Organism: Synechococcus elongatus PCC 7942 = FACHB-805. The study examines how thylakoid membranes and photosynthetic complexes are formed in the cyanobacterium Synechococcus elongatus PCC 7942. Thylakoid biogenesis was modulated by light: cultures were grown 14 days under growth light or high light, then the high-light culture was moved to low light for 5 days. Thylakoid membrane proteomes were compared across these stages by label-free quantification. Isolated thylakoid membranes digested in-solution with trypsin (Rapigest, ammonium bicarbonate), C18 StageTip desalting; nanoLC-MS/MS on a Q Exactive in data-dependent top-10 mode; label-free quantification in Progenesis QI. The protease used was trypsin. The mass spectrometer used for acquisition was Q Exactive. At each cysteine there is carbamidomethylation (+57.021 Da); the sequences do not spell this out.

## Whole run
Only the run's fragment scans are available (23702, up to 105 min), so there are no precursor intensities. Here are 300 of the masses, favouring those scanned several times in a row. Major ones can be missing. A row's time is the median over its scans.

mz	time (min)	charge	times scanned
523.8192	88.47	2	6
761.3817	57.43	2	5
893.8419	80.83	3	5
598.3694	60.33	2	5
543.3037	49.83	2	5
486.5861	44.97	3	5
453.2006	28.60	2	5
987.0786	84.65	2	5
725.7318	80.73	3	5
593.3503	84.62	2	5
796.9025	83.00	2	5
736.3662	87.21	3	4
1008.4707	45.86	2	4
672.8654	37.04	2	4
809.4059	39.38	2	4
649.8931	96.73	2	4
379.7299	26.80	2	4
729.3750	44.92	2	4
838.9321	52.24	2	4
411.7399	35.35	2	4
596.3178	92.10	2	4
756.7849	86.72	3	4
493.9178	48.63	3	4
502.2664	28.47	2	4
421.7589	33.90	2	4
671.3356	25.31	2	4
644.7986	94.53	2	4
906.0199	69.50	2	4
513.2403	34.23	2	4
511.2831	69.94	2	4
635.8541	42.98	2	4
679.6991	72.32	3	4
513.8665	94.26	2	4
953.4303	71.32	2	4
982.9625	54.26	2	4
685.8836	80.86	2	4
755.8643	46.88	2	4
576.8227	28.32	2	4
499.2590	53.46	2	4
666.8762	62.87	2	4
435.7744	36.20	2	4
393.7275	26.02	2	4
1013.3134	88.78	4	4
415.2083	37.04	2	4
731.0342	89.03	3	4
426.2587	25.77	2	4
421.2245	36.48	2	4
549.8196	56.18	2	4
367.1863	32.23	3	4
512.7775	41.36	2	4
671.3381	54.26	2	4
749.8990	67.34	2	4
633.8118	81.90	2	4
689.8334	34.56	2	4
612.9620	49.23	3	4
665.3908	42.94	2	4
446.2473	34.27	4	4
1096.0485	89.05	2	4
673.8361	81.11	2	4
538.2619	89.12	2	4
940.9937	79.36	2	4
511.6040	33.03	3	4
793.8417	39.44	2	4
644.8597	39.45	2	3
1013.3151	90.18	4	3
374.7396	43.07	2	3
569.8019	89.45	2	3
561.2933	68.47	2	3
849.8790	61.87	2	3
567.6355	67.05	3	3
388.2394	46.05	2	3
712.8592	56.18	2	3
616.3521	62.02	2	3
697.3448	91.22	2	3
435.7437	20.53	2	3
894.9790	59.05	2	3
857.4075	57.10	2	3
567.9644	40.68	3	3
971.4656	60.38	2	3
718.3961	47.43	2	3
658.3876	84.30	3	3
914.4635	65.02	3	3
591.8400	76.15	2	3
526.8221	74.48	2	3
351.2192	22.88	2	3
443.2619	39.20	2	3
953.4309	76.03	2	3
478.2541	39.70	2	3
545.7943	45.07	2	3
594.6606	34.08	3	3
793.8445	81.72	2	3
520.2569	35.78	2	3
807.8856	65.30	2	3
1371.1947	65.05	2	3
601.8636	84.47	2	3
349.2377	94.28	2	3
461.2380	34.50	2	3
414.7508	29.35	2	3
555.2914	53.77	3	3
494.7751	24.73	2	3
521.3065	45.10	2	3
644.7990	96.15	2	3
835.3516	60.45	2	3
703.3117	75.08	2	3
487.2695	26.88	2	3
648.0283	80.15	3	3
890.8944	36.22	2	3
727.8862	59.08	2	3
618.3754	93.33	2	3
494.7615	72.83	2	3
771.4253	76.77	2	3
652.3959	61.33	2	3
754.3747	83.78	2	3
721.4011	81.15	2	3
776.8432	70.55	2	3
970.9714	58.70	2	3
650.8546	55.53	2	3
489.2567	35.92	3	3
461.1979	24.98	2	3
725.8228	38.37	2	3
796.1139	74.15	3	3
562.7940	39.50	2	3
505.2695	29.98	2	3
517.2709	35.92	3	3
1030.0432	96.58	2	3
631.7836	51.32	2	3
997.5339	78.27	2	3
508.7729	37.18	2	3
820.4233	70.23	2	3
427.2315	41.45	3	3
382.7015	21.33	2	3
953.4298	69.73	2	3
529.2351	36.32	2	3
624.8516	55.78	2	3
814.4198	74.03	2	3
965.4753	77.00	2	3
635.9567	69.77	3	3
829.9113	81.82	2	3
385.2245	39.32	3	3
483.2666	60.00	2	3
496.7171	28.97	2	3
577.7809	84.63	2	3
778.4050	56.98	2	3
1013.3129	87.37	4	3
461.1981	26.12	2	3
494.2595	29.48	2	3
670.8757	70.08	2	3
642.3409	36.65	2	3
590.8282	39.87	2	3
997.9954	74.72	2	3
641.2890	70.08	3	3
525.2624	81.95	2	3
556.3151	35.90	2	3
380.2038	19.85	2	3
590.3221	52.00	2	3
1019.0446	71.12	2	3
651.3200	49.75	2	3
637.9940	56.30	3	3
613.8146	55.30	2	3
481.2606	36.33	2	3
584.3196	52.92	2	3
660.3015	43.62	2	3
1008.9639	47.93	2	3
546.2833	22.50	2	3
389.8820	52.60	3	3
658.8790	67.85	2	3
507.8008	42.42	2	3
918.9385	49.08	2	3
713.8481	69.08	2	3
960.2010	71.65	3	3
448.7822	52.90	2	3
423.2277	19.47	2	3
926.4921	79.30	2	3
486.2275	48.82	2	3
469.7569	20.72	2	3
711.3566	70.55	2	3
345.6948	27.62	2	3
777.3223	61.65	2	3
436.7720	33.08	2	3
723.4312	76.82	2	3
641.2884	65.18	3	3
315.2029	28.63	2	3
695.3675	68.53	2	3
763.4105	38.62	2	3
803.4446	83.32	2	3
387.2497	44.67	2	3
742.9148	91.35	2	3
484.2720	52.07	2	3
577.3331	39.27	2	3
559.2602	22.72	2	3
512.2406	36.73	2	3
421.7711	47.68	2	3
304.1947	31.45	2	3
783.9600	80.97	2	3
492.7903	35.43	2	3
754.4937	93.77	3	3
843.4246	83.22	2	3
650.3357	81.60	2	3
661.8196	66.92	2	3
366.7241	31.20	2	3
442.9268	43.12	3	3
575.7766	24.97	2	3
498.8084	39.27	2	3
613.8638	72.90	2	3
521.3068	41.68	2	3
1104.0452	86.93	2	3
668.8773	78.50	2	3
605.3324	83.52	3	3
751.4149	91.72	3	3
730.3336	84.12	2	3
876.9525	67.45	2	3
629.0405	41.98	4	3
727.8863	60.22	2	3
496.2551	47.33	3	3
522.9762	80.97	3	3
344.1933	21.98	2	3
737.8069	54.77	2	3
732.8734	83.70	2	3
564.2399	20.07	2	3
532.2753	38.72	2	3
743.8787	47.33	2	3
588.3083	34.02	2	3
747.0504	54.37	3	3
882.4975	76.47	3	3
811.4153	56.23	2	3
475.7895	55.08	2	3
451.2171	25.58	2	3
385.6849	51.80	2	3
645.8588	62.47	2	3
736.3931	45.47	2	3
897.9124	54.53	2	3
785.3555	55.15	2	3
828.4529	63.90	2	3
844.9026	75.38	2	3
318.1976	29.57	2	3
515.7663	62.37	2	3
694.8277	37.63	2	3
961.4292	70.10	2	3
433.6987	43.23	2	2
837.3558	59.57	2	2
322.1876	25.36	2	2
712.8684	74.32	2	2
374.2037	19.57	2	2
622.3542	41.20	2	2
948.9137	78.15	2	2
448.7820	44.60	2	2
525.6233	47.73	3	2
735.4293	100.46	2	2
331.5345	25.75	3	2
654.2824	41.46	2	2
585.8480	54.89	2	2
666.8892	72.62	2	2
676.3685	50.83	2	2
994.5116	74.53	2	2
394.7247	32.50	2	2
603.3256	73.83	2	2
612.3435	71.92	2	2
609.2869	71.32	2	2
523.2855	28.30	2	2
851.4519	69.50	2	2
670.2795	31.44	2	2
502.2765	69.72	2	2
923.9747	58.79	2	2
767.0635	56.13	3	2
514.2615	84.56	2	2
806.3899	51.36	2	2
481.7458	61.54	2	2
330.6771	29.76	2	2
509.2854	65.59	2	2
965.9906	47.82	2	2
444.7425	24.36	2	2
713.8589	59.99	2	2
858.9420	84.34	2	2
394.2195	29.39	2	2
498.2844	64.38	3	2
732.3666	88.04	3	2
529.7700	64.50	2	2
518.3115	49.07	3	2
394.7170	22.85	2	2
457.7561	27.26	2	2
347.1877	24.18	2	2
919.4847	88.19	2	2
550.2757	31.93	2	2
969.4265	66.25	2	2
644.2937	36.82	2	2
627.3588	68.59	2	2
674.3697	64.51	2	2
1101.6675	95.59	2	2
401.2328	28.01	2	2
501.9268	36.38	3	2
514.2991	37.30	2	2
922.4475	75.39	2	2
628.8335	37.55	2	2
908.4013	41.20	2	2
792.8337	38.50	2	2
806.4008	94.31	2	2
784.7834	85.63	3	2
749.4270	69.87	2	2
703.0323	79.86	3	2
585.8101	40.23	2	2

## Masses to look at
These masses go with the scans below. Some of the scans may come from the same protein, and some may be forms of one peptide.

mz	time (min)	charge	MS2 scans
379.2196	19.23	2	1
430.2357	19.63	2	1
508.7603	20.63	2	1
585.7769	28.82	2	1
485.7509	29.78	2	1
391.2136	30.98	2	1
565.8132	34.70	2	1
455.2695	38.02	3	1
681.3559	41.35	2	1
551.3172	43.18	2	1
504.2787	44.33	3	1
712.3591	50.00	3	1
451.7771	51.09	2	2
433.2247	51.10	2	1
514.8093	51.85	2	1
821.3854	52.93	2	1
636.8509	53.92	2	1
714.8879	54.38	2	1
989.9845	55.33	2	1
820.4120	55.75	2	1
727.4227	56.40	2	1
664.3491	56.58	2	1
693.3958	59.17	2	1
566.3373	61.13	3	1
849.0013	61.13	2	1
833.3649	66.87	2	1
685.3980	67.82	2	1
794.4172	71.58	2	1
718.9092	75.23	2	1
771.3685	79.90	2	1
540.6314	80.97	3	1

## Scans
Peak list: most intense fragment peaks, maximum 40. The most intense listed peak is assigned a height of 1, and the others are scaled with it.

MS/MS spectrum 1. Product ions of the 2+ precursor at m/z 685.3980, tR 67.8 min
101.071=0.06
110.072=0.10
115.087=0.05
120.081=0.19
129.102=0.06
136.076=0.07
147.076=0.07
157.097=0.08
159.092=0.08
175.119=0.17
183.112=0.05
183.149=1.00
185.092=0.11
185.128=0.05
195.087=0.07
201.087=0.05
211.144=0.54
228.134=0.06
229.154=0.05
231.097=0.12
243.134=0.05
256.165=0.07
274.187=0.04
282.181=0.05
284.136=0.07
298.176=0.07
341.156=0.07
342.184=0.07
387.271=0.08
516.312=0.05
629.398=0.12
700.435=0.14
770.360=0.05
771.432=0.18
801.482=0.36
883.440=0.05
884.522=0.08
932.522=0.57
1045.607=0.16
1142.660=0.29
Proposed peptide: AGVPIMTALEIVR
P(correct): 0.99
Source protein: Fimbrial assembly protein PilC-like (Synpcc7942_2069, Q31LH0)
Explained peaks:
101.071 a2
175.119 y1
228.134 b3
274.187 y2
342.184 internal-PIM
387.271 y3
516.312 y4
629.398 y5
700.435 y6
801.482 y7
932.522 y8
1045.607 y9
1142.660 y10

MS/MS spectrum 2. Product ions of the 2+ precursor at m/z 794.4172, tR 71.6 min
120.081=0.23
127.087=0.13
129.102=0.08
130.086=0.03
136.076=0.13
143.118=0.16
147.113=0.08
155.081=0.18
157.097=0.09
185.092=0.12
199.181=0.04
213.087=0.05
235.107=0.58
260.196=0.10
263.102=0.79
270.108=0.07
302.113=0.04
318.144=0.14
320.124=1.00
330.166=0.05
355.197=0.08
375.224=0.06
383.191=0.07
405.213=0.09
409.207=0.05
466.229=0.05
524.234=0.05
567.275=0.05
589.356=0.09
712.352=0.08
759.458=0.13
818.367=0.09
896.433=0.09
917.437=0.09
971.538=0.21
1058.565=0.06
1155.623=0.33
Proposed peptide: DFGIPSPDGITIDLK
P(correct): 0.99
Source protein: Global nitrogen regulator (ntcA, P29283)
Explained peaks:
120.081 immonium F
129.102 y1-H2O
130.086 y1-NH3
147.113 y1
157.097 internal-PS-CO
185.092 internal-PS
213.087 internal-PD
235.107 a2
260.196 y2
263.102 b2
270.108 internal-PDG
302.113 b3-H2O
320.124 b3
330.166 internal-TID
355.197 internal-GIPS
375.224 y3
383.191 internal-PDGI
567.275 internal-PSPDGI
589.356 y5
759.458 y7
971.538 y9
1058.565 y10
1155.623 y11

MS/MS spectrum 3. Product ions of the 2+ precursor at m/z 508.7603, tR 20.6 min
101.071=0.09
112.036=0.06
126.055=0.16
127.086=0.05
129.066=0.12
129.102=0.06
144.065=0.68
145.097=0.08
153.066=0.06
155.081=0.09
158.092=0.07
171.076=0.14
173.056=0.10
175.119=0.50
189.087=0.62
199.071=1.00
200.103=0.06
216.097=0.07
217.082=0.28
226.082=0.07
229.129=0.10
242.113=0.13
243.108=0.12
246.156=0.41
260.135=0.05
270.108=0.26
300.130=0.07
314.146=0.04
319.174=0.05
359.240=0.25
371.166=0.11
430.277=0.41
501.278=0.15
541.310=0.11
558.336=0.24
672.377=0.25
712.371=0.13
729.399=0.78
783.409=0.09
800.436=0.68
Proposed peptide: DTAGNQAIAR
P(correct): 0.99
Source protein: Fimbrial assembly protein PilC-like (Synpcc7942_2069, Q31LH0)
Explained peaks:
101.071 immonium Q
129.066 internal-AG
158.092 y1-NH3
175.119 y1
189.087 a2
199.071 b2-H2O
200.103 internal-QA
217.082 b2
229.129 y2-NH3
243.108 internal-NQ
246.156 y2
270.108 b3-H2O
300.130 internal-GNQ
314.146 internal-NQA
359.240 y3
371.166 internal-AGNQ
430.277 y4
541.310 y5-NH3
558.336 y5
672.377 y6
712.371 y7-NH3
729.399 y7
783.409 y8-NH3
800.436 y8

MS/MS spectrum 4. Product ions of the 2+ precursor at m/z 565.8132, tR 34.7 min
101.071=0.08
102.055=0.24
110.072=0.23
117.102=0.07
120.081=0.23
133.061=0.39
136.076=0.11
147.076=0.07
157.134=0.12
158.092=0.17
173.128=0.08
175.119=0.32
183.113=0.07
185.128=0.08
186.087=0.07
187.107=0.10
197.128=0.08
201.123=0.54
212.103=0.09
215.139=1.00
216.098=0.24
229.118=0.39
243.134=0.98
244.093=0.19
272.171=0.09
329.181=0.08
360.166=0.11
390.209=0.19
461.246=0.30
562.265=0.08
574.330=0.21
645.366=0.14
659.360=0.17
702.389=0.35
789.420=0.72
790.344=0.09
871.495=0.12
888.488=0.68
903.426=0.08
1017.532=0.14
Proposed peptide: IEVSGAIAGGTR
P(correct): 0.99
Source protein: Signal peptide peptidase A. Serine peptidase. MEROPS family S49 (Synpcc7942_1916, Q31LX3)
Explained peaks:
102.055 immonium E
157.134 internal-AI-CO
158.092 y1-NH3
175.119 y1
185.128 internal-AI
186.087 internal-AGG
187.107 internal-VS
201.123 internal-EV-CO
215.139 a2
216.098 internal-SGA
229.118 internal-EV
243.134 b2
329.181 internal-SGAI
390.209 y4
461.246 y5
574.330 y6
645.366 y7
702.389 y8
789.420 y9
888.488 y10
1017.532 y11

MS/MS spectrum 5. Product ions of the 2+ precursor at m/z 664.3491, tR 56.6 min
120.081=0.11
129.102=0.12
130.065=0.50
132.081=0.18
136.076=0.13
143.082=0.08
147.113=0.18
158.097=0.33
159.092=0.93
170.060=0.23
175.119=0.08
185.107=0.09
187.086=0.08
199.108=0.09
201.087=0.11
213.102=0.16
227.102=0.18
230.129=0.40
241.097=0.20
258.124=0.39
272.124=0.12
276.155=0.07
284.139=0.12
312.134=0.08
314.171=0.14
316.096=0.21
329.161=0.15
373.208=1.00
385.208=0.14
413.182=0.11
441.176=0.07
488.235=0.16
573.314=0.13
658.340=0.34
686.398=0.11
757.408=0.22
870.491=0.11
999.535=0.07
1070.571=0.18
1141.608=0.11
Proposed peptide: WAAELVGLDPEK
P(correct): 0.99
Source protein: Signal peptide peptidase A. Serine peptidase. MEROPS family S49 (Synpcc7942_1916, Q31LX3)
Explained peaks:
129.102 y1-H2O
143.082 internal-AA
147.113 y1
159.092 immonium W
199.108 internal-PE-CO
201.087 internal-AE
227.102 internal-PE
230.129 a2
258.124 b2
272.124 internal-AAE
276.155 y2
314.171 internal-AEL
329.161 b3
373.208 y3
385.208 internal-AAEL
488.235 y4
658.340 y6
757.408 y7
870.491 y8
999.535 y9
1070.571 y10
1141.608 y11

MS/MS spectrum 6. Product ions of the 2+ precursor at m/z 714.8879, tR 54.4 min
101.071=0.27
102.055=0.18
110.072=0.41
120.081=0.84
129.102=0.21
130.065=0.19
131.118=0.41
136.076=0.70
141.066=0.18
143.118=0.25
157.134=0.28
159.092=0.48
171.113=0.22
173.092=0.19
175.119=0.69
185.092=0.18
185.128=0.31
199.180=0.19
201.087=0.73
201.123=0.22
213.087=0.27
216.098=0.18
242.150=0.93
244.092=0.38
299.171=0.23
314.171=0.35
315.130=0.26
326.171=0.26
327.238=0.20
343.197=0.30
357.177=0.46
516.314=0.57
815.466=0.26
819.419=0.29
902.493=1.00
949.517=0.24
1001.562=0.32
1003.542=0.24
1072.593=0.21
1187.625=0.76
Proposed peptide: IQDAVSAIDLVER
P(correct): 0.99
Source protein: Type 2 NADH dehydrogenase (Synpcc7942_0198, Q31RT9)
Explained peaks:
101.071 immonium Q
102.055 immonium E
175.119 y1
242.150 b2
315.130 internal-QDA
357.177 b3
516.314 y4
815.466 y7
902.493 y8
1001.562 y9
1072.593 y10
1187.625 y11

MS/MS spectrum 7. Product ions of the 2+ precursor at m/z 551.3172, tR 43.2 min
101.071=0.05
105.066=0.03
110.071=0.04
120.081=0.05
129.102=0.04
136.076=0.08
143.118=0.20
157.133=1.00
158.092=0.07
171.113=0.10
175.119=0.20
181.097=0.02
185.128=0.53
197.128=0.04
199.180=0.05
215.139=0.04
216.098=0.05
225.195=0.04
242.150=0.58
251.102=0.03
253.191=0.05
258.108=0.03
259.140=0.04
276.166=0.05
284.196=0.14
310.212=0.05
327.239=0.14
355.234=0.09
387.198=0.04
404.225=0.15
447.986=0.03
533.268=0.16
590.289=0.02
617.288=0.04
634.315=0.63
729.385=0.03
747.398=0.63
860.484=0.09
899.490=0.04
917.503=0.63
Proposed peptide: ALGLLTEQTR
P(correct): 0.99
Source protein: Fimbrial assembly protein PilC-like (Synpcc7942_2069, Q31LH0)
Explained peaks:
101.071 immonium Q
143.118 internal-LG-CO
157.133 a2
158.092 y1-NH3
171.113 internal-LG
175.119 y1
185.128 b2
197.128 internal-LT-H2O
215.139 internal-LT
242.150 b3
258.108 internal-EQ
259.140 y2-NH3
276.166 y2
284.196 internal-LGL
327.239 a4
355.234 b4
387.198 y3-NH3
404.225 y3
533.268 y4
617.288 y5-NH3
634.315 y5
729.385 y6-H2O
747.398 y6
860.484 y7
899.490 y8-H2O
917.503 y8

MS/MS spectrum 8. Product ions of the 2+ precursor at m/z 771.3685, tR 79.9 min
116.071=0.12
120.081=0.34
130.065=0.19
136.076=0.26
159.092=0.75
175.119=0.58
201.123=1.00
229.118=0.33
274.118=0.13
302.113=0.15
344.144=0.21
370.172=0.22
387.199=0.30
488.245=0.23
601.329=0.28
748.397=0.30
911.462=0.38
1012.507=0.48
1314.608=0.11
Proposed peptide: DIDWTYFLTPDR
P(correct): 0.99
Source protein: N6-adenine-specific DNA methylase-like (Synpcc7942_1263, Q31NS6)
Explained peaks:
120.081 immonium F
136.076 immonium Y
159.092 immonium W
175.119 y1
201.123 a2
229.118 b2
274.118 internal-DW-CO
302.113 internal-DW
344.144 b3
370.172 y3-NH3
387.199 y3
488.245 y4
601.329 y5
748.397 y6
911.462 y7
1012.507 y8

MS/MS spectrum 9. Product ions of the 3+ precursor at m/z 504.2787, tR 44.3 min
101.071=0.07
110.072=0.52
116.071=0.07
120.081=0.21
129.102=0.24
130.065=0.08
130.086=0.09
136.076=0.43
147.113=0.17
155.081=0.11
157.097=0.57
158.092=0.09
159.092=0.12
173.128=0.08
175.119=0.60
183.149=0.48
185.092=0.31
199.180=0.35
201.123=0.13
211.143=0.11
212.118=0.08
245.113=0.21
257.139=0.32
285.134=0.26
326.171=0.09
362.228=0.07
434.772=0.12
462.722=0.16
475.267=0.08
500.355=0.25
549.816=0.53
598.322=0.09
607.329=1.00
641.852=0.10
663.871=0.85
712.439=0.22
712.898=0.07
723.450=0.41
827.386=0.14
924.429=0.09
Proposed peptide: SPIDTERPDLLVR
P(correct): 0.99
Source protein: N6-adenine-specific DNA methylase-like (Synpcc7942_1263, Q31NS6)
Explained peaks:
157.097 a2
158.092 y1-NH3
175.119 y1
183.149 internal-PI-CO
185.092 b2
211.143 internal-PI
326.171 internal-PID
434.772 y7²⁺
475.267 y12³⁺
500.355 y4
549.816 y9²⁺
598.322 y10-H2O²⁺
607.329 y10²⁺
663.871 y11²⁺
712.439 y6

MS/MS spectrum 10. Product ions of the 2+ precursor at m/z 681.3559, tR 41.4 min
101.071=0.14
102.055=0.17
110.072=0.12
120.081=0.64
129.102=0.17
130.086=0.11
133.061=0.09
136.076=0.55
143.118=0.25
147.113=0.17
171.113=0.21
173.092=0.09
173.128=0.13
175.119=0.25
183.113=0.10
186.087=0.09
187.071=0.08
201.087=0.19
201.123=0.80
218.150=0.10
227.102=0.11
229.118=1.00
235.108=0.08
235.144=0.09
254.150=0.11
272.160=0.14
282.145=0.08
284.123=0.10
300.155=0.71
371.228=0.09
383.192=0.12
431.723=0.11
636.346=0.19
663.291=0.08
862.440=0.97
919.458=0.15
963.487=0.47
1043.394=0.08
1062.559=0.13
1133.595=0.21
Proposed peptide: VEAVTPEGLQYR
P(correct): 0.99
Source protein: Type 2 NADH dehydrogenase (Synpcc7942_0198, Q31RT9)
Explained peaks:
101.071 immonium Q
102.055 immonium E
136.076 immonium Y
143.118 internal-AV-CO
171.113 internal-AV
173.092 internal-EA-CO
175.119 y1
187.071 internal-EG
201.087 internal-EA
201.123 a2
227.102 internal-PE
229.118 b2
272.160 a3
282.145 b3-H2O
284.123 internal-PEG
300.155 b3
431.723 y7²⁺
636.346 y5
862.440 y7
963.487 y8
1062.559 y9
1133.595 y10

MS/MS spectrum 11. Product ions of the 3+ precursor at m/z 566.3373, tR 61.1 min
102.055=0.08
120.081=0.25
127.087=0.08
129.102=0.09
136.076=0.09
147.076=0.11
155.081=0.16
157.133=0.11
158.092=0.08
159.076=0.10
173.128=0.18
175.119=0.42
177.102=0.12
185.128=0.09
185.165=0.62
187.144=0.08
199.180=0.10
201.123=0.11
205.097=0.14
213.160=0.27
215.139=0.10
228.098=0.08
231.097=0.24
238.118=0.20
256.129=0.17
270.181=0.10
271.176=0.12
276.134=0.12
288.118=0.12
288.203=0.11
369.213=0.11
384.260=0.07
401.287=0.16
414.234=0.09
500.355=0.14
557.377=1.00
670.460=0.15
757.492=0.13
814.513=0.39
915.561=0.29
Proposed peptide: IVSNPGTITGSIGVILR
P(correct): 0.99
Source protein: Signal peptide peptidase A. Serine peptidase. MEROPS family S49 (Synpcc7942_1916, Q31LX3)
Explained peaks:
127.087 internal-PG-CO
155.081 internal-PG
158.092 y1-NH3
159.076 internal-GT
173.128 internal-SI-CO
175.119 y1
185.165 a2
187.144 internal-TI-CO
201.123 internal-SI
213.160 b2
215.139 internal-TI
238.118 internal-PGT-H2O
256.129 internal-PGT
270.181 internal-IGV
271.176 y2-NH3
288.203 y2
369.213 internal-PGTI
384.260 y3-NH3
401.287 y3
414.234 b4
500.355 y4
557.377 y5
670.460 y6
757.492 y7
814.513 y8
915.561 y9

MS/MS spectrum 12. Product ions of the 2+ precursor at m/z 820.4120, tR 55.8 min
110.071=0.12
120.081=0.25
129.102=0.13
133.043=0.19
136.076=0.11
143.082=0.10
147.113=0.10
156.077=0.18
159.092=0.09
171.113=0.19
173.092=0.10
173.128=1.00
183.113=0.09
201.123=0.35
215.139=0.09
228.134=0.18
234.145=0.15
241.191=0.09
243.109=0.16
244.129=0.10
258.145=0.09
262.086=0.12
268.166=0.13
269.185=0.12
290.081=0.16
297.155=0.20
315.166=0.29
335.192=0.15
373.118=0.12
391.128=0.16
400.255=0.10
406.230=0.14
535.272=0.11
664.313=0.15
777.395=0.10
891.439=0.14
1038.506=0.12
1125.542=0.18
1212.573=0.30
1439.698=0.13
Proposed peptide: SLGGLSSFNLEEATSK
P(correct): 0.99
Source protein: Fimbrial assembly protein PilC-like (Synpcc7942_2069, Q31LH0)
Explained peaks:
120.081 immonium F
129.102 y1-H2O
147.113 y1
171.113 internal-LG
173.092 internal-AT
173.128 a2
183.113 b2-H2O
201.123 b2
228.134 internal-NL
234.145 y2
258.145 b3
297.155 b4-H2O
315.166 b4
335.192 y3
406.230 y4
535.272 y5
664.313 y6
777.395 y7
891.439 y8
1038.506 y9
1125.542 y10
1212.573 y11
1439.698 y14

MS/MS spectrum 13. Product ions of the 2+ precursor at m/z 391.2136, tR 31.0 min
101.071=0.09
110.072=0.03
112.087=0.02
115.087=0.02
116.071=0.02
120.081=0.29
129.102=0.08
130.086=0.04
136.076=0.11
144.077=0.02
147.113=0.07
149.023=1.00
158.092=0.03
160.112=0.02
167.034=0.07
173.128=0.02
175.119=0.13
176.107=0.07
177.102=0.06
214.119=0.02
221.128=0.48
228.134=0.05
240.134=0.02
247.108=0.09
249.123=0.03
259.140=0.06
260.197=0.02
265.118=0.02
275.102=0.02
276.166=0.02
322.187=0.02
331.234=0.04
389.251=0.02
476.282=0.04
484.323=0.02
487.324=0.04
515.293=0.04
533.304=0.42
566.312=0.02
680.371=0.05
Proposed peptide: TFGSLTR
P(correct): 0.99
Source protein: Fimbrial assembly protein PilC-like (Synpcc7942_2069, Q31LH0)
Explained peaks:
112.087 immonium R-NH3
120.081 immonium F
158.092 y1-NH3
175.119 y1
221.128 a2
249.123 b2
259.140 y2-NH3
276.166 y2
389.251 y3
476.282 y4
515.293 y5-H2O
533.304 y5
680.371 y6

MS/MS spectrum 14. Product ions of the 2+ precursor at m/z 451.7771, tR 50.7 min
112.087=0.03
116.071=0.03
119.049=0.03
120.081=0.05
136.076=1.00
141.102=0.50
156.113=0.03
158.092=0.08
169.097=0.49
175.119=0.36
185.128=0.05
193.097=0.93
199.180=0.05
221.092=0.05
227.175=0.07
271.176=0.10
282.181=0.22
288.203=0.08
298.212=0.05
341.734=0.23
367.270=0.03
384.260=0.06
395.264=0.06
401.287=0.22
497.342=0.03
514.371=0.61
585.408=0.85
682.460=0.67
Proposed peptide: GYPALLLR
P(correct): 0.99
Source protein: Signal peptide peptidase A. Serine peptidase. MEROPS family S49 (Synpcc7942_1916, Q31LX3)
Explained peaks:
112.087 immonium R-NH3
136.076 immonium Y
141.102 internal-PA-CO
158.092 y1-NH3
169.097 internal-PA
175.119 y1
185.128 internal-AL
193.097 a2
199.180 internal-LL-CO
221.092 b2
227.175 internal-LL
271.176 y2-NH3
282.181 internal-PAL
288.203 y2
298.212 internal-ALL
341.734 y6²⁺
384.260 y3-NH3
395.264 internal-PALL
401.287 y3
497.342 y4-NH3
514.371 y4
585.408 y5
682.460 y6

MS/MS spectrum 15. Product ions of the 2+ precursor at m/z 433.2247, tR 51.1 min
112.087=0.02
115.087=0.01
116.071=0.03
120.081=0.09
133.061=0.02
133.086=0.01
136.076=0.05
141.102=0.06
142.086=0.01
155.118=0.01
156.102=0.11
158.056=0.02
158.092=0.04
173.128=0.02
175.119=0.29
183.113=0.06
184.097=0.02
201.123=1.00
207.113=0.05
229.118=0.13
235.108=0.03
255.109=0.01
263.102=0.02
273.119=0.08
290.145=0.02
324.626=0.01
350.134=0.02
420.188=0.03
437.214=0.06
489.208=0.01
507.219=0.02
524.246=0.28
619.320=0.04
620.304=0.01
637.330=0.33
Proposed peptide: DILSFDR
P(correct): 0.95
Source protein: Signal peptide peptidase A. Serine peptidase. MEROPS family S49 (Synpcc7942_1916, Q31LX3)
Explained peaks:
112.087 immonium R-NH3
120.081 immonium F
158.092 y1-NH3
175.119 y1
201.123 a2
207.113 internal-SF-CO
229.118 b2
235.108 internal-SF
263.102 internal-FD
273.119 y2-NH3
290.145 y2
350.134 internal-SFD
420.188 y3-NH3
437.214 y3
507.219 y4-NH3
524.246 y4
619.320 y5-H2O
620.304 y5-NH3
637.330 y5

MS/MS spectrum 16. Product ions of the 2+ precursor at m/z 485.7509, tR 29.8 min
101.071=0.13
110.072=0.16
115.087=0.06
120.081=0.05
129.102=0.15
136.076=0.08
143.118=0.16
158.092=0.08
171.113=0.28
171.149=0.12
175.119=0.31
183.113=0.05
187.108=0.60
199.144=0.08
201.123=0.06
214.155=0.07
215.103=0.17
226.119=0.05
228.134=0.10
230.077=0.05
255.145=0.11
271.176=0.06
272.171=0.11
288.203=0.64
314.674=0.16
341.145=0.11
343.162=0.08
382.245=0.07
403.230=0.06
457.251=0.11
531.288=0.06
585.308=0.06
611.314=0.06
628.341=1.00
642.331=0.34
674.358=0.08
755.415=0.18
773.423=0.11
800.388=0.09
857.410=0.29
Proposed peptide: LGGDPQDLR
P(correct): 0.99
Source protein: Type 2 NADH dehydrogenase (Synpcc7942_0198, Q31RT9)
Explained peaks:
101.071 immonium Q
143.118 a2
158.092 y1-NH3
171.113 b2
175.119 y1
226.119 internal-PQ
228.134 b3
230.077 internal-GGD
271.176 y2-NH3
288.203 y2
314.674 y5²⁺
341.145 internal-DPQ
343.162 b4
403.230 y3
531.288 y4
611.314 y5-NH3
628.341 y5
800.388 y7
857.410 y8

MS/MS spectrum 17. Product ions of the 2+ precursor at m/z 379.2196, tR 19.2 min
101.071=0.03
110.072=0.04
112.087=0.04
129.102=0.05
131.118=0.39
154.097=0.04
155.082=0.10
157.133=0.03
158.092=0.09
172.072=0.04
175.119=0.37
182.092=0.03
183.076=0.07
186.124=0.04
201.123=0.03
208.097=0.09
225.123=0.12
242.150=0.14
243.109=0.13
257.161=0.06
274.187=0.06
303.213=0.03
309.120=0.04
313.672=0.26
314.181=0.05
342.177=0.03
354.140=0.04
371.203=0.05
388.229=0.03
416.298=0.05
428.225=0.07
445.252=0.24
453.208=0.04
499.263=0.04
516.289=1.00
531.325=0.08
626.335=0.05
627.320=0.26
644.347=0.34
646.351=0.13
Proposed peptide: IQAGNVR
P(correct): 0.99
Source protein: Fimbrial assembly protein PilC-like (Synpcc7942_2069, Q31LH0)
Explained peaks:
101.071 immonium Q
112.087 immonium R-NH3
158.092 y1-NH3
172.072 internal-GN
175.119 y1
225.123 b2-NH3
242.150 b2
243.109 internal-AGN
257.161 y2-NH3
274.187 y2
342.177 internal-AGNV
371.203 y3-NH3
388.229 y3
428.225 y4-NH3
445.252 y4
499.263 y5-NH3
516.289 y5
627.320 y6-NH3
644.347 y6

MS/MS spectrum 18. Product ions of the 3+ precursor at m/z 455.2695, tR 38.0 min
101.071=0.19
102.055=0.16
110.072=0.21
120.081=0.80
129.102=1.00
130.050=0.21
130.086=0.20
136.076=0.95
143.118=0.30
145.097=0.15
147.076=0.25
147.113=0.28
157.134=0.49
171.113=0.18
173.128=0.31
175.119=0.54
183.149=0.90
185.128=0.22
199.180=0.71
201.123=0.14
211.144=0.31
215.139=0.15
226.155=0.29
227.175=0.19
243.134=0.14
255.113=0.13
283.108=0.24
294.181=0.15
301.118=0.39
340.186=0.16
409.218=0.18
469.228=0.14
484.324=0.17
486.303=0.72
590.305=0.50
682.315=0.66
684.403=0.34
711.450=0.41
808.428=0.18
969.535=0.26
Proposed peptide: LAPIEEPKPLTR
P(correct): 0.85
Other candidates: other (0.15)
Source protein: Signal peptide peptidase A. Serine peptidase. MEROPS family S49 (Synpcc7942_1916, Q31LX3)
Explained peaks:
102.055 immonium E
157.134 a2
175.119 y1
185.128 b2
486.303 y4
711.450 y6
969.535 y8

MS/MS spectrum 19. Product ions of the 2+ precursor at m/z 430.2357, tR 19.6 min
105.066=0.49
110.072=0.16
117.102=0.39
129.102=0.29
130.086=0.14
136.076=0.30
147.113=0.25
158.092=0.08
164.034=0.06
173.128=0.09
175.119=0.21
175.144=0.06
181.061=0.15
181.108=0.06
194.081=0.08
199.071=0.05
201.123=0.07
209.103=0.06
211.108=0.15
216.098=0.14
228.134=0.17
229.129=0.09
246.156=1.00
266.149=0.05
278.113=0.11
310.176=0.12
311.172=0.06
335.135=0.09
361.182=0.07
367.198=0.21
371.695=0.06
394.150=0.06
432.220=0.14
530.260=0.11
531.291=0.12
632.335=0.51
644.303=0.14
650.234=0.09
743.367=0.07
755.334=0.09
Proposed peptide: VQTVADAR
P(correct): 0.99
Source protein: Signal peptide peptidase A. Serine peptidase. MEROPS family S49 (Synpcc7942_1916, Q31LX3)
Explained peaks:
158.092 y1-NH3
173.128 internal-TV-CO
175.119 y1
201.123 internal-TV
211.108 b2-NH3
228.134 b2
229.129 y2-NH3
246.156 y2
266.149 y5²⁺
311.172 b3-H2O
361.182 y3
371.695 y7-H2O²⁺
432.220 y4
531.291 y5
632.335 y6
743.367 y7-NH3

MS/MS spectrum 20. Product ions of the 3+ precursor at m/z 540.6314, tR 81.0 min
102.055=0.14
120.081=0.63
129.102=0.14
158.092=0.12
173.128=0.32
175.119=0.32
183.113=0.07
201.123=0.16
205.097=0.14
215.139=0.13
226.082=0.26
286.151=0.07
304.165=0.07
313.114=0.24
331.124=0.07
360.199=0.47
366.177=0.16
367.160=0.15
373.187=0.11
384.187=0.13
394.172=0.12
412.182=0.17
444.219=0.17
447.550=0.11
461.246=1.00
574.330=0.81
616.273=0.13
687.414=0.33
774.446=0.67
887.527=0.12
Proposed peptide: ENSVFGVLSLLTGQR
P(correct): 0.99
Source protein: Global nitrogen regulator (ntcA, P29283)
Explained peaks:
102.055 a1
120.081 immonium F
158.092 y1-NH3
173.128 internal-LS-CO
175.119 y1
183.113 internal-LS-H2O
201.123 internal-LS
205.097 internal-FG
215.139 internal-LT
226.082 b2-H2O
286.151 y2-NH3
304.165 internal-VFG
313.114 b3-H2O
331.124 b3
360.199 y3
412.182 b4-H2O
444.219 y4-NH3
461.246 y4
574.330 y5
616.273 b6-H2O
687.414 y6
774.446 y7
887.527 y8

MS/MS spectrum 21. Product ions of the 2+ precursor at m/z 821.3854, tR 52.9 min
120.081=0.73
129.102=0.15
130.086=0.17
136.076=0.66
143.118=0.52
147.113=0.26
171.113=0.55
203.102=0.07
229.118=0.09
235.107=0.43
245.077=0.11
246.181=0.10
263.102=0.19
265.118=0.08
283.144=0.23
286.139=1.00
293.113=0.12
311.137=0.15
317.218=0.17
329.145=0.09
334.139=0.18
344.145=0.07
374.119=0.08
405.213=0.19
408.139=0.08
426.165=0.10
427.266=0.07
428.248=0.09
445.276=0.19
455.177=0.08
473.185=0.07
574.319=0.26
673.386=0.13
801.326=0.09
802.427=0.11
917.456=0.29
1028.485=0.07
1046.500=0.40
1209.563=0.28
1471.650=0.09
Proposed peptide: VADFYEDEVEQAVK
P(correct): 0.99
Source protein: Fimbrial assembly protein PilC-like (Synpcc7942_2069, Q31LH0)
Explained peaks:
120.081 immonium F
129.102 y1-H2O
130.086 y1-NH3
136.076 immonium Y
143.118 a2
147.113 y1
171.113 b2
229.118 internal-EV
235.107 internal-DF-CO
245.077 internal-ED
246.181 y2
263.102 internal-DF
265.118 internal-YE-CO
283.144 internal-FY-CO
286.139 b3
293.113 internal-YE
311.137 internal-FY
317.218 y3
329.145 internal-EQA
334.139 internal-ADF
344.145 internal-DEV
374.119 internal-EDE
408.139 internal-YED
426.165 internal-DFY
427.266 y4-H2O
428.248 y4-NH3
445.276 y4
473.185 internal-EDEV
574.319 y5
673.386 y6
802.427 y7
917.456 y8
1028.485 y9-H2O
1046.500 y9
1209.563 y10
1471.650 y12

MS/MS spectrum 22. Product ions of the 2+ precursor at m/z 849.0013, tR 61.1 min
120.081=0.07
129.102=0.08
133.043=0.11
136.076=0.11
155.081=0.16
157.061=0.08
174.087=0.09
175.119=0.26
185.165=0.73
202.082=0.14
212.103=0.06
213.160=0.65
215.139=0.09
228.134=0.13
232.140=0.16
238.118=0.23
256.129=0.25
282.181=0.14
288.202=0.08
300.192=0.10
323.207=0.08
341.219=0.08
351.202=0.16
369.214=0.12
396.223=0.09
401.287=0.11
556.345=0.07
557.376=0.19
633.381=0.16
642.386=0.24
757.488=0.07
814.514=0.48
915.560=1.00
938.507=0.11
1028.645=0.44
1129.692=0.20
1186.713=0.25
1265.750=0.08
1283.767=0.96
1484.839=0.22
The same neutral mass as scan 11, in a different charge state and at about the same time. The peaks in common include that scan's b2, y1, y2, y3, y5, y7, y8 and y9.
Proposed peptide: IVSNPGTITGSIGVILR
P(correct): 0.99
Source protein: Signal peptide peptidase A. Serine peptidase. MEROPS family S49 (Synpcc7942_1916, Q31LX3)
Explained peaks:
155.081 internal-PG
174.087 internal-SN-CO
175.119 y1
185.165 a2
202.082 internal-SN
212.103 internal-NP
213.160 b2
215.139 internal-TI
238.118 internal-PGT-H2O
256.129 internal-PGT
282.181 b3-H2O
288.202 y2
300.192 b3
369.214 internal-PGTI
396.223 b4-H2O
401.287 y3
556.345 y11-H2O²⁺
557.376 y5
633.381 y13-H2O²⁺
642.386 y13²⁺
757.488 y7
814.514 y8
915.560 y9
1028.645 y10
1129.692 y11
1186.713 y12
1265.750 y13-H2O
1283.767 y13
1484.839 y15

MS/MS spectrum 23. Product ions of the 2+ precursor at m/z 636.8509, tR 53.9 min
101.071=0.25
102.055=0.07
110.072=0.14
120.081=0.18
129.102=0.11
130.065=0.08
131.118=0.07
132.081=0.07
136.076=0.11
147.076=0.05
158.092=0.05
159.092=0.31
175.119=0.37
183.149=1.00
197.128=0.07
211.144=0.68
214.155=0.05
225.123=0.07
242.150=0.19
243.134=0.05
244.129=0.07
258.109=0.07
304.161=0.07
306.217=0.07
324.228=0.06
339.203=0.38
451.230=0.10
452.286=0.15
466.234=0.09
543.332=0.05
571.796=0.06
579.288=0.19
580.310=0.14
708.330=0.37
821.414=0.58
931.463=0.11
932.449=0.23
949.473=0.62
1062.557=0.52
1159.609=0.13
Proposed peptide: LPLQIEQFER
P(correct): 0.99
Source protein: Global nitrogen regulator (ntcA, P29283)
Explained peaks:
101.071 immonium Q
102.055 immonium E
120.081 immonium F
158.092 y1-NH3
175.119 y1
183.149 a2
211.144 b2
214.155 internal-LQ-CO
225.123 internal-IE-H2O
242.150 internal-LQ
243.134 internal-IE
258.109 internal-EQ
304.161 y2
306.217 b3-H2O
324.228 b3
339.203 internal-PLQ
451.230 y3
452.286 b4
466.234 y7-H2O²⁺
571.796 y9-NH3²⁺
579.288 y4
580.310 y9²⁺
708.330 y5
821.414 y6
931.463 y7-H2O
932.449 y7-NH3
949.473 y7
1062.557 y8
1159.609 y9

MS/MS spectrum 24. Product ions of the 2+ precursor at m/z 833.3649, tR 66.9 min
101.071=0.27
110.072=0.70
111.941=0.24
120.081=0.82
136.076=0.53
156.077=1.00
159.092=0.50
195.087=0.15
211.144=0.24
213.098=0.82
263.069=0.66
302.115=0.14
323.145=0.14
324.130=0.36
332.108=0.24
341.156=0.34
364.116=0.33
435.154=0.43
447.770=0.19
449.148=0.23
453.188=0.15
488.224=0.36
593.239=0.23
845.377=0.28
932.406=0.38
Proposed peptide: ATM(ox)DWLSDELFQGH
P(correct): 0.99
Source protein: Type 2 NADH dehydrogenase (Synpcc7942_0198, Q31RT9)
Explained peaks:
101.071 immonium Q
110.072 immonium H
120.081 immonium F
156.077 y1
159.092 immonium W
195.087 y2-H2O
213.098 y2
263.069 internal-M(ox)D
302.115 b3-H2O
323.145 y3-H2O
324.130 y3-NH3
332.108 internal-SDE
341.156 y3
364.116 internal-TM(ox)D
435.154 b4
449.148 internal-M(ox)DW
488.224 y4
845.377 y7
932.406 y8

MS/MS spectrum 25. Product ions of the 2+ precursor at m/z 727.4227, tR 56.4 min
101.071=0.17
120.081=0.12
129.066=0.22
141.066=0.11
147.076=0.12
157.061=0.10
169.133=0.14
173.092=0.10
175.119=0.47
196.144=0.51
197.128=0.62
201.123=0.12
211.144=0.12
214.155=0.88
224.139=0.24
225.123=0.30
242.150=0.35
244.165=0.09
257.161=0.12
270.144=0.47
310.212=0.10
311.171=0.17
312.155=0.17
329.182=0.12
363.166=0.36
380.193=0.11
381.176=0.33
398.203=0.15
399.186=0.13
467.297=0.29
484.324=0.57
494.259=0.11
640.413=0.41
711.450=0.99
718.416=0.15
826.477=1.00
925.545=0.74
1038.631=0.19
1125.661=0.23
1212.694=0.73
Proposed peptide: QLSSLVDAGVPIVR
P(correct): 0.99
Source protein: Fimbrial assembly protein PilC-like (Synpcc7942_2069, Q31LH0)
Explained peaks:
101.071 a1
129.066 internal-AG
169.133 internal-VP-CO
175.119 y1
197.128 internal-VP
201.123 internal-LS
211.144 internal-PI
214.155 a2
224.139 b2-H2O
225.123 b2-NH3
242.150 b2
257.161 y2-NH3
310.212 internal-VPI
311.171 b3-H2O
312.155 b3-NH3
329.182 b3
398.203 b4-H2O
399.186 b4-NH3
467.297 y4-NH3
484.324 y4
640.413 y6
711.450 y7
718.416 parent-H2O²⁺
826.477 y8
925.545 y9
1038.631 y10
1125.661 y11
1212.694 y12

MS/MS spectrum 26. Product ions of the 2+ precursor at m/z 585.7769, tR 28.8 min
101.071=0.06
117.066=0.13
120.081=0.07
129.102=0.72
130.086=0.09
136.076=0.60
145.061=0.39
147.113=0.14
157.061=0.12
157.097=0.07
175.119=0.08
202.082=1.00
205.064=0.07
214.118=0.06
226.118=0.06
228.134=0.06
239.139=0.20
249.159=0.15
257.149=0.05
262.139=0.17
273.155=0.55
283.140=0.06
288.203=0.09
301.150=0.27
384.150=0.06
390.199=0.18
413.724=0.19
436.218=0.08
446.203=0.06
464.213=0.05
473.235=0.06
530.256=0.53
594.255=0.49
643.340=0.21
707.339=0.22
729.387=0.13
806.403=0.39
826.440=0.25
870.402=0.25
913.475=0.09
Proposed peptide: SGGVYIGM(ox)GADK
P(correct): 0.99
Source protein: Signal peptide peptidase A. Serine peptidase. MEROPS family S49 (Synpcc7942_1916, Q31LX3)
Explained peaks:
117.066 a2
129.102 y1-H2O
130.086 y1-NH3
136.076 immonium Y
145.061 b2
147.113 y1
157.097 internal-GV
202.082 b3
205.064 internal-GM(ox)
214.118 internal-GGV
262.139 y2
273.155 a4
283.140 b4-H2O
301.150 b4
390.199 y4
436.218 a5
446.203 b5-H2O
464.213 b5
473.235 y5-CH4SO
530.256 y6-CH4SO
594.255 y6
643.340 y7-CH4SO
707.339 y7
806.403 y8-CH4SO
870.402 y8

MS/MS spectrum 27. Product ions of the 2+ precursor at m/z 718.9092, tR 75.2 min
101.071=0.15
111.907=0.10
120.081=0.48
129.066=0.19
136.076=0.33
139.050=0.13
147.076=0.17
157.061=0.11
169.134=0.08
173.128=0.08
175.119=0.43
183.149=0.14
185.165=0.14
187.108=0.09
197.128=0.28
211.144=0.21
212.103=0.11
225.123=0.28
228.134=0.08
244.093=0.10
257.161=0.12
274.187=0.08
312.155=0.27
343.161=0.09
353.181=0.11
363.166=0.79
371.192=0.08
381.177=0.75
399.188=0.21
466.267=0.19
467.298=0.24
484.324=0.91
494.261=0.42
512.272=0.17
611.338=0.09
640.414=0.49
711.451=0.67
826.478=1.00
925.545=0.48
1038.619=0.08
Against scan 25, this peptide measures about 17.03 Da lighter. The peaks in common include scan 25's y1, y4, y6, y7, y8 and y9. Moved by the same mass: that scan's b2 to 225.123, b3 to 312.155.
Proposed peptide: (pyro)-QLSSLVDAGVPIVR
P(correct): 0.99
Source protein: Fimbrial assembly protein PilC-like (Synpcc7942_2069, Q31LH0)
Explained peaks:
101.071 immonium Q
129.066 internal-AG
175.119 y1
183.149 internal-PI-CO
197.128 a2
211.144 internal-PI
225.123 b2
228.134 internal-AGV
244.093 internal-DAG
257.161 y2-NH3
274.187 y2
312.155 b3
343.161 internal-VDAG
371.192 a4
381.177 b4-H2O
399.188 b4
467.298 y4-NH3
484.324 y4
494.261 b5-H2O
512.272 b5
611.338 b6
640.414 y6
711.451 y7
826.478 y8
925.545 y9

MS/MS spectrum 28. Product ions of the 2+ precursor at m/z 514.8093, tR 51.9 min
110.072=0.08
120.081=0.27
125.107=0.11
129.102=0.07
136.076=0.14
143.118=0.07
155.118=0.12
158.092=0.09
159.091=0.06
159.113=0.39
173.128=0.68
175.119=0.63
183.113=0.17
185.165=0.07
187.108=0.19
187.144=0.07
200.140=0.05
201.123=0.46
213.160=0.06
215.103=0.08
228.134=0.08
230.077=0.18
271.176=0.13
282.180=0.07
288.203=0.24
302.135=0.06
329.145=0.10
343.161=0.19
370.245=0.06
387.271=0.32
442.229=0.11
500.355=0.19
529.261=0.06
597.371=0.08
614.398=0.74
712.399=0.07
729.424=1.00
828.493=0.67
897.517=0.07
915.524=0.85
Proposed peptide: LSVDNLVLR
P(correct): 0.99
Source protein: Fimbrial assembly protein PilC-like (Synpcc7942_2069, Q31LH0)
Explained peaks:
158.092 y1-NH3
159.113 internal-SV-CO
173.128 a2
175.119 y1
183.113 b2-H2O
185.165 internal-LV-CO
187.108 internal-SV
200.140 internal-NL-CO
201.123 b2
213.160 internal-LV
215.103 internal-VD
228.134 internal-NL
230.077 internal-DN
271.176 y2-NH3
282.180 b3-H2O
288.203 y2
302.135 internal-SVD
329.145 internal-VDN
343.161 internal-DNL
370.245 y3-NH3
387.271 y3
442.229 internal-VDNL
500.355 y4
529.261 b5
597.371 y5-NH3
614.398 y5
712.399 y6-NH3
729.424 y6
828.493 y7
897.517 y8-H2O
915.524 y8

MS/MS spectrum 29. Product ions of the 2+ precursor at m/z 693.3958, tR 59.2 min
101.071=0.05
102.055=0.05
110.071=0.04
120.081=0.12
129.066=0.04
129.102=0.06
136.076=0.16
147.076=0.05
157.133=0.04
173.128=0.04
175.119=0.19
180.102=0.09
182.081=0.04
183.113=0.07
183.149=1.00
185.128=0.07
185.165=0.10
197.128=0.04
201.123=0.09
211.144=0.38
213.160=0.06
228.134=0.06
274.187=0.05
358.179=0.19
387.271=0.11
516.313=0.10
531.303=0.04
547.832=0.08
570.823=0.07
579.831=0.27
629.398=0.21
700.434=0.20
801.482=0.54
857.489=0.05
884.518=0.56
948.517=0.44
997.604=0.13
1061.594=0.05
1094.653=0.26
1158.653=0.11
Against scan 1, the neutral mass is about 16.00 Da heavier. Shared peaks include scan 1's b3, y1, y2, y3, y4, y5, y6 and y7. Moved by the same mass: that scan's y8 to 948.517, y9 to 1061.594, y10 to 1158.653.
Proposed peptide: AGVPIM(ox)TALEIVR
P(correct): 0.99
Source protein: Fimbrial assembly protein PilC-like (Synpcc7942_2069, Q31LH0)
Explained peaks:
101.071 a2
102.055 immonium E
129.066 b2
157.133 internal-AL-CO
175.119 y1
183.149 internal-PI-CO
185.128 internal-AL
185.165 internal-IV-CO
197.128 internal-VP
211.144 internal-PI
213.160 internal-IV
228.134 b3
274.187 y2
358.179 internal-PIM(ox)
387.271 y3
516.313 y4
531.303 y9²⁺
547.832 y10-CH4SO²⁺
570.823 y10-H2O²⁺
579.831 y10²⁺
629.398 y5
700.434 y6
801.482 y7
884.518 y8-CH4SO
948.517 y8
997.604 y9-CH4SO
1061.594 y9
1094.653 y10-CH4SO
1158.653 y10

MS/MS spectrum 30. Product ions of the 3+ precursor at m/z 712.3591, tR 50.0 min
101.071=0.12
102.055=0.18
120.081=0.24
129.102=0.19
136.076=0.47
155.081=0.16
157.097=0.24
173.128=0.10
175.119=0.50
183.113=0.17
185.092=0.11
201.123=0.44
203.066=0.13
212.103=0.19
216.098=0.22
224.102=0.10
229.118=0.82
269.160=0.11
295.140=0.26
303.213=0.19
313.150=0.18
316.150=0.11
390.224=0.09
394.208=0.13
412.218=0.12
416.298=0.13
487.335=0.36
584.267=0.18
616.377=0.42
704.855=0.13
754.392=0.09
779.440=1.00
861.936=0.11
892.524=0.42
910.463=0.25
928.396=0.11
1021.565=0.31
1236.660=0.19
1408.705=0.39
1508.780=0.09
Proposed peptide: IDSPGGTVGDSQEIYEALKR
P(correct): 0.99
Source protein: Signal peptide peptidase A. Serine peptidase. MEROPS family S49 (Synpcc7942_1916, Q31LX3)
Explained peaks:
101.071 immonium Q
102.055 immonium E
129.102 internal-VG-CO
136.076 immonium Y
155.081 internal-PG
157.097 internal-VG
175.119 y1
185.092 internal-SP
201.123 a2
203.066 internal-DS
212.103 internal-PGG
216.098 internal-SQ
229.118 b2
303.213 y2
313.150 internal-PGGT
316.150 b3
390.224 y6²⁺
412.218 internal-PGGTV
416.298 y3
487.335 y4
616.377 y5
704.855 y12²⁺
754.392 y13²⁺
779.440 y6
861.936 y16²⁺
892.524 y7
910.463 y17²⁺
1021.565 y8
1236.660 y10
1408.705 y12

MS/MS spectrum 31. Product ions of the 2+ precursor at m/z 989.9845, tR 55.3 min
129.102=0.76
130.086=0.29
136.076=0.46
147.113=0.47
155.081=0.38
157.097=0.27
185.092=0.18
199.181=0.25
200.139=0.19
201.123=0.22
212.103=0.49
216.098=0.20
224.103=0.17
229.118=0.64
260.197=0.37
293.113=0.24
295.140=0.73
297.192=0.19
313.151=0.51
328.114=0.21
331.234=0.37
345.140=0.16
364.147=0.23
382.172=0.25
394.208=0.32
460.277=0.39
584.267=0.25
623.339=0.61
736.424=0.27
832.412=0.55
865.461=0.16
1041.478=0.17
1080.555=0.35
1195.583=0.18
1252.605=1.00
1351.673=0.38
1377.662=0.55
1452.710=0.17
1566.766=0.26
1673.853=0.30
Compared with scan 30, this peptide measures about 156.10 Da lighter. Shared peaks include scan 30's b2. Shifted by that mass: that scan's y2 to 147.113 (y1 here), y3 to 260.197 (y2 here), y4 to 331.234 (y3 here), y5 to 460.277 (y4 here), y6 to 623.339 (y5 here).
Proposed peptide: IDSPGGTVGDSQEIYEALK
P(correct): 0.99
Source protein: Signal peptide peptidase A. Serine peptidase. MEROPS family S49 (Synpcc7942_1916, Q31LX3)
Explained peaks:
129.102 y1-H2O
130.086 y1-NH3
136.076 immonium Y
147.113 y1
155.081 internal-PG
157.097 internal-VG
185.092 internal-SP
201.123 a2
212.103 internal-PGG
216.098 internal-SQ
229.118 b2
260.197 y2
293.113 internal-YE
313.151 internal-PGGT
331.234 y3
345.140 internal-SQE
460.277 y4
623.339 y5
736.424 y6
832.412 y16²⁺
865.461 y7
1080.555 y9
1195.583 y10
1252.605 y11
1351.673 y12
1452.710 y13
1566.766 y15

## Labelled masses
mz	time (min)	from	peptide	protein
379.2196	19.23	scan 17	IQAGNVR	Fimbrial assembly protein PilC-like (Q31LH0)
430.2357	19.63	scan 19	VQTVADAR	Signal peptide peptidase A. Serine peptidase. MEROPS family S49 (Q31LX3)
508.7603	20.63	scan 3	DTAGNQAIAR	Fimbrial assembly protein PilC-like (Q31LH0)
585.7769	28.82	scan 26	SGGVYIGM(ox)GADK	Signal peptide peptidase A. Serine peptidase. MEROPS family S49 (Q31LX3)
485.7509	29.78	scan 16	LGGDPQDLR	Type 2 NADH dehydrogenase (Q31RT9)
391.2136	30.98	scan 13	TFGSLTR	Fimbrial assembly protein PilC-like (Q31LH0)
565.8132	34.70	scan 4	IEVSGAIAGGTR	Signal peptide peptidase A. Serine peptidase. MEROPS family S49 (Q31LX3)
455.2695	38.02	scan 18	LAPIEEPKPLTR	Signal peptide peptidase A. Serine peptidase. MEROPS family S49 (Q31LX3)
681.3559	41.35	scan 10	VEAVTPEGLQYR	Type 2 NADH dehydrogenase (Q31RT9)
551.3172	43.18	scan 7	ALGLLTEQTR	Fimbrial assembly protein PilC-like (Q31LH0)
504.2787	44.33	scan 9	SPIDTERPDLLVR	N6-adenine-specific DNA methylase-like (Q31NS6)
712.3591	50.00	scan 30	IDSPGGTVGDSQEIYEALKR	Signal peptide peptidase A. Serine peptidase. MEROPS family S49 (Q31LX3)
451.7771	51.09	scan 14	GYPALLLR	Signal peptide peptidase A. Serine peptidase. MEROPS family S49 (Q31LX3)
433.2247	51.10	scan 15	DILSFDR	Signal peptide peptidase A. Serine peptidase. MEROPS family S49 (Q31LX3)
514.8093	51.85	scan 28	LSVDNLVLR	Fimbrial assembly protein PilC-like (Q31LH0)
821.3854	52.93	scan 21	VADFYEDEVEQAVK	Fimbrial assembly protein PilC-like (Q31LH0)
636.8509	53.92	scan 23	LPLQIEQFER	ntcA
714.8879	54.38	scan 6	IQDAVSAIDLVER	Type 2 NADH dehydrogenase (Q31RT9)
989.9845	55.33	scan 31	IDSPGGTVGDSQEIYEALK	Signal peptide peptidase A. Serine peptidase. MEROPS family S49 (Q31LX3)
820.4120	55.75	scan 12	SLGGLSSFNLEEATSK	Fimbrial assembly protein PilC-like (Q31LH0)
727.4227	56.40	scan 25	QLSSLVDAGVPIVR	Fimbrial assembly protein PilC-like (Q31LH0)
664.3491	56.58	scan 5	WAAELVGLDPEK	Signal peptide peptidase A. Serine peptidase. MEROPS family S49 (Q31LX3)
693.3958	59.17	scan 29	AGVPIM(ox)TALEIVR	Fimbrial assembly protein PilC-like (Q31LH0)
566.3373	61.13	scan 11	IVSNPGTITGSIGVILR	Signal peptide peptidase A. Serine peptidase. MEROPS family S49 (Q31LX3)
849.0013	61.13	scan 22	IVSNPGTITGSIGVILR	Signal peptide peptidase A. Serine peptidase. MEROPS family S49 (Q31LX3)
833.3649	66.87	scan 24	ATM(ox)DWLSDELFQGH	Type 2 NADH dehydrogenase (Q31RT9)
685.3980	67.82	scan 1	AGVPIMTALEIVR	Fimbrial assembly protein PilC-like (Q31LH0)
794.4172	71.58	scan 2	DFGIPSPDGITIDLK	ntcA
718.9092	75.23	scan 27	(pyro)-QLSSLVDAGVPIVR	Fimbrial assembly protein PilC-like (Q31LH0)
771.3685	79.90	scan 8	DIDWTYFLTPDR	N6-adenine-specific DNA methylase-like (Q31NS6)
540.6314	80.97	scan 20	ENSVFGVLSLLTGQR	ntcA

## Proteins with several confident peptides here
- Scans 1, 3, 7, 12, 13, 17, 21, 25, 27, 28 and 29: 9 peptides of Fimbrial assembly protein PilC-like (Synpcc7942_2069, Q31LH0). These scans cover residues 20-26, 49-64, 76-99, 254-262, 281-310 and 359-372 of its 410 residues.
- Scans 2, 20 and 23: 3 peptides of Global nitrogen regulator (ntcA, P29283). These scans cover residues 20-29, 70-84 and 158-172 of its 222 residues.
- Scans 4, 5, 11, 14, 15, 18, 19, 22, 26, 30 and 31: 10 peptides of Signal peptide peptidase A. Serine peptidase. MEROPS family S49 (Synpcc7942_1916, Q31LX3). These scans cover residues 16-27, 41-68, 87-115, 140-146, 168-175, 214-225 and 228-239 of its 270 residues.
- Scans 6, 10, 16 and 24: 4 peptides of Type 2 NADH dehydrogenase (Synpcc7942_0198, Q31RT9). These scans cover residues 80-92, 192-200, 242-253 and 405-418 of its 478 residues.
- Scans 8 and 9: 2 peptides of N6-adenine-specific DNA methylase-like (Synpcc7942_1263, Q31NS6). These scans cover residues 78-89 and 128-140 of its 374 residues.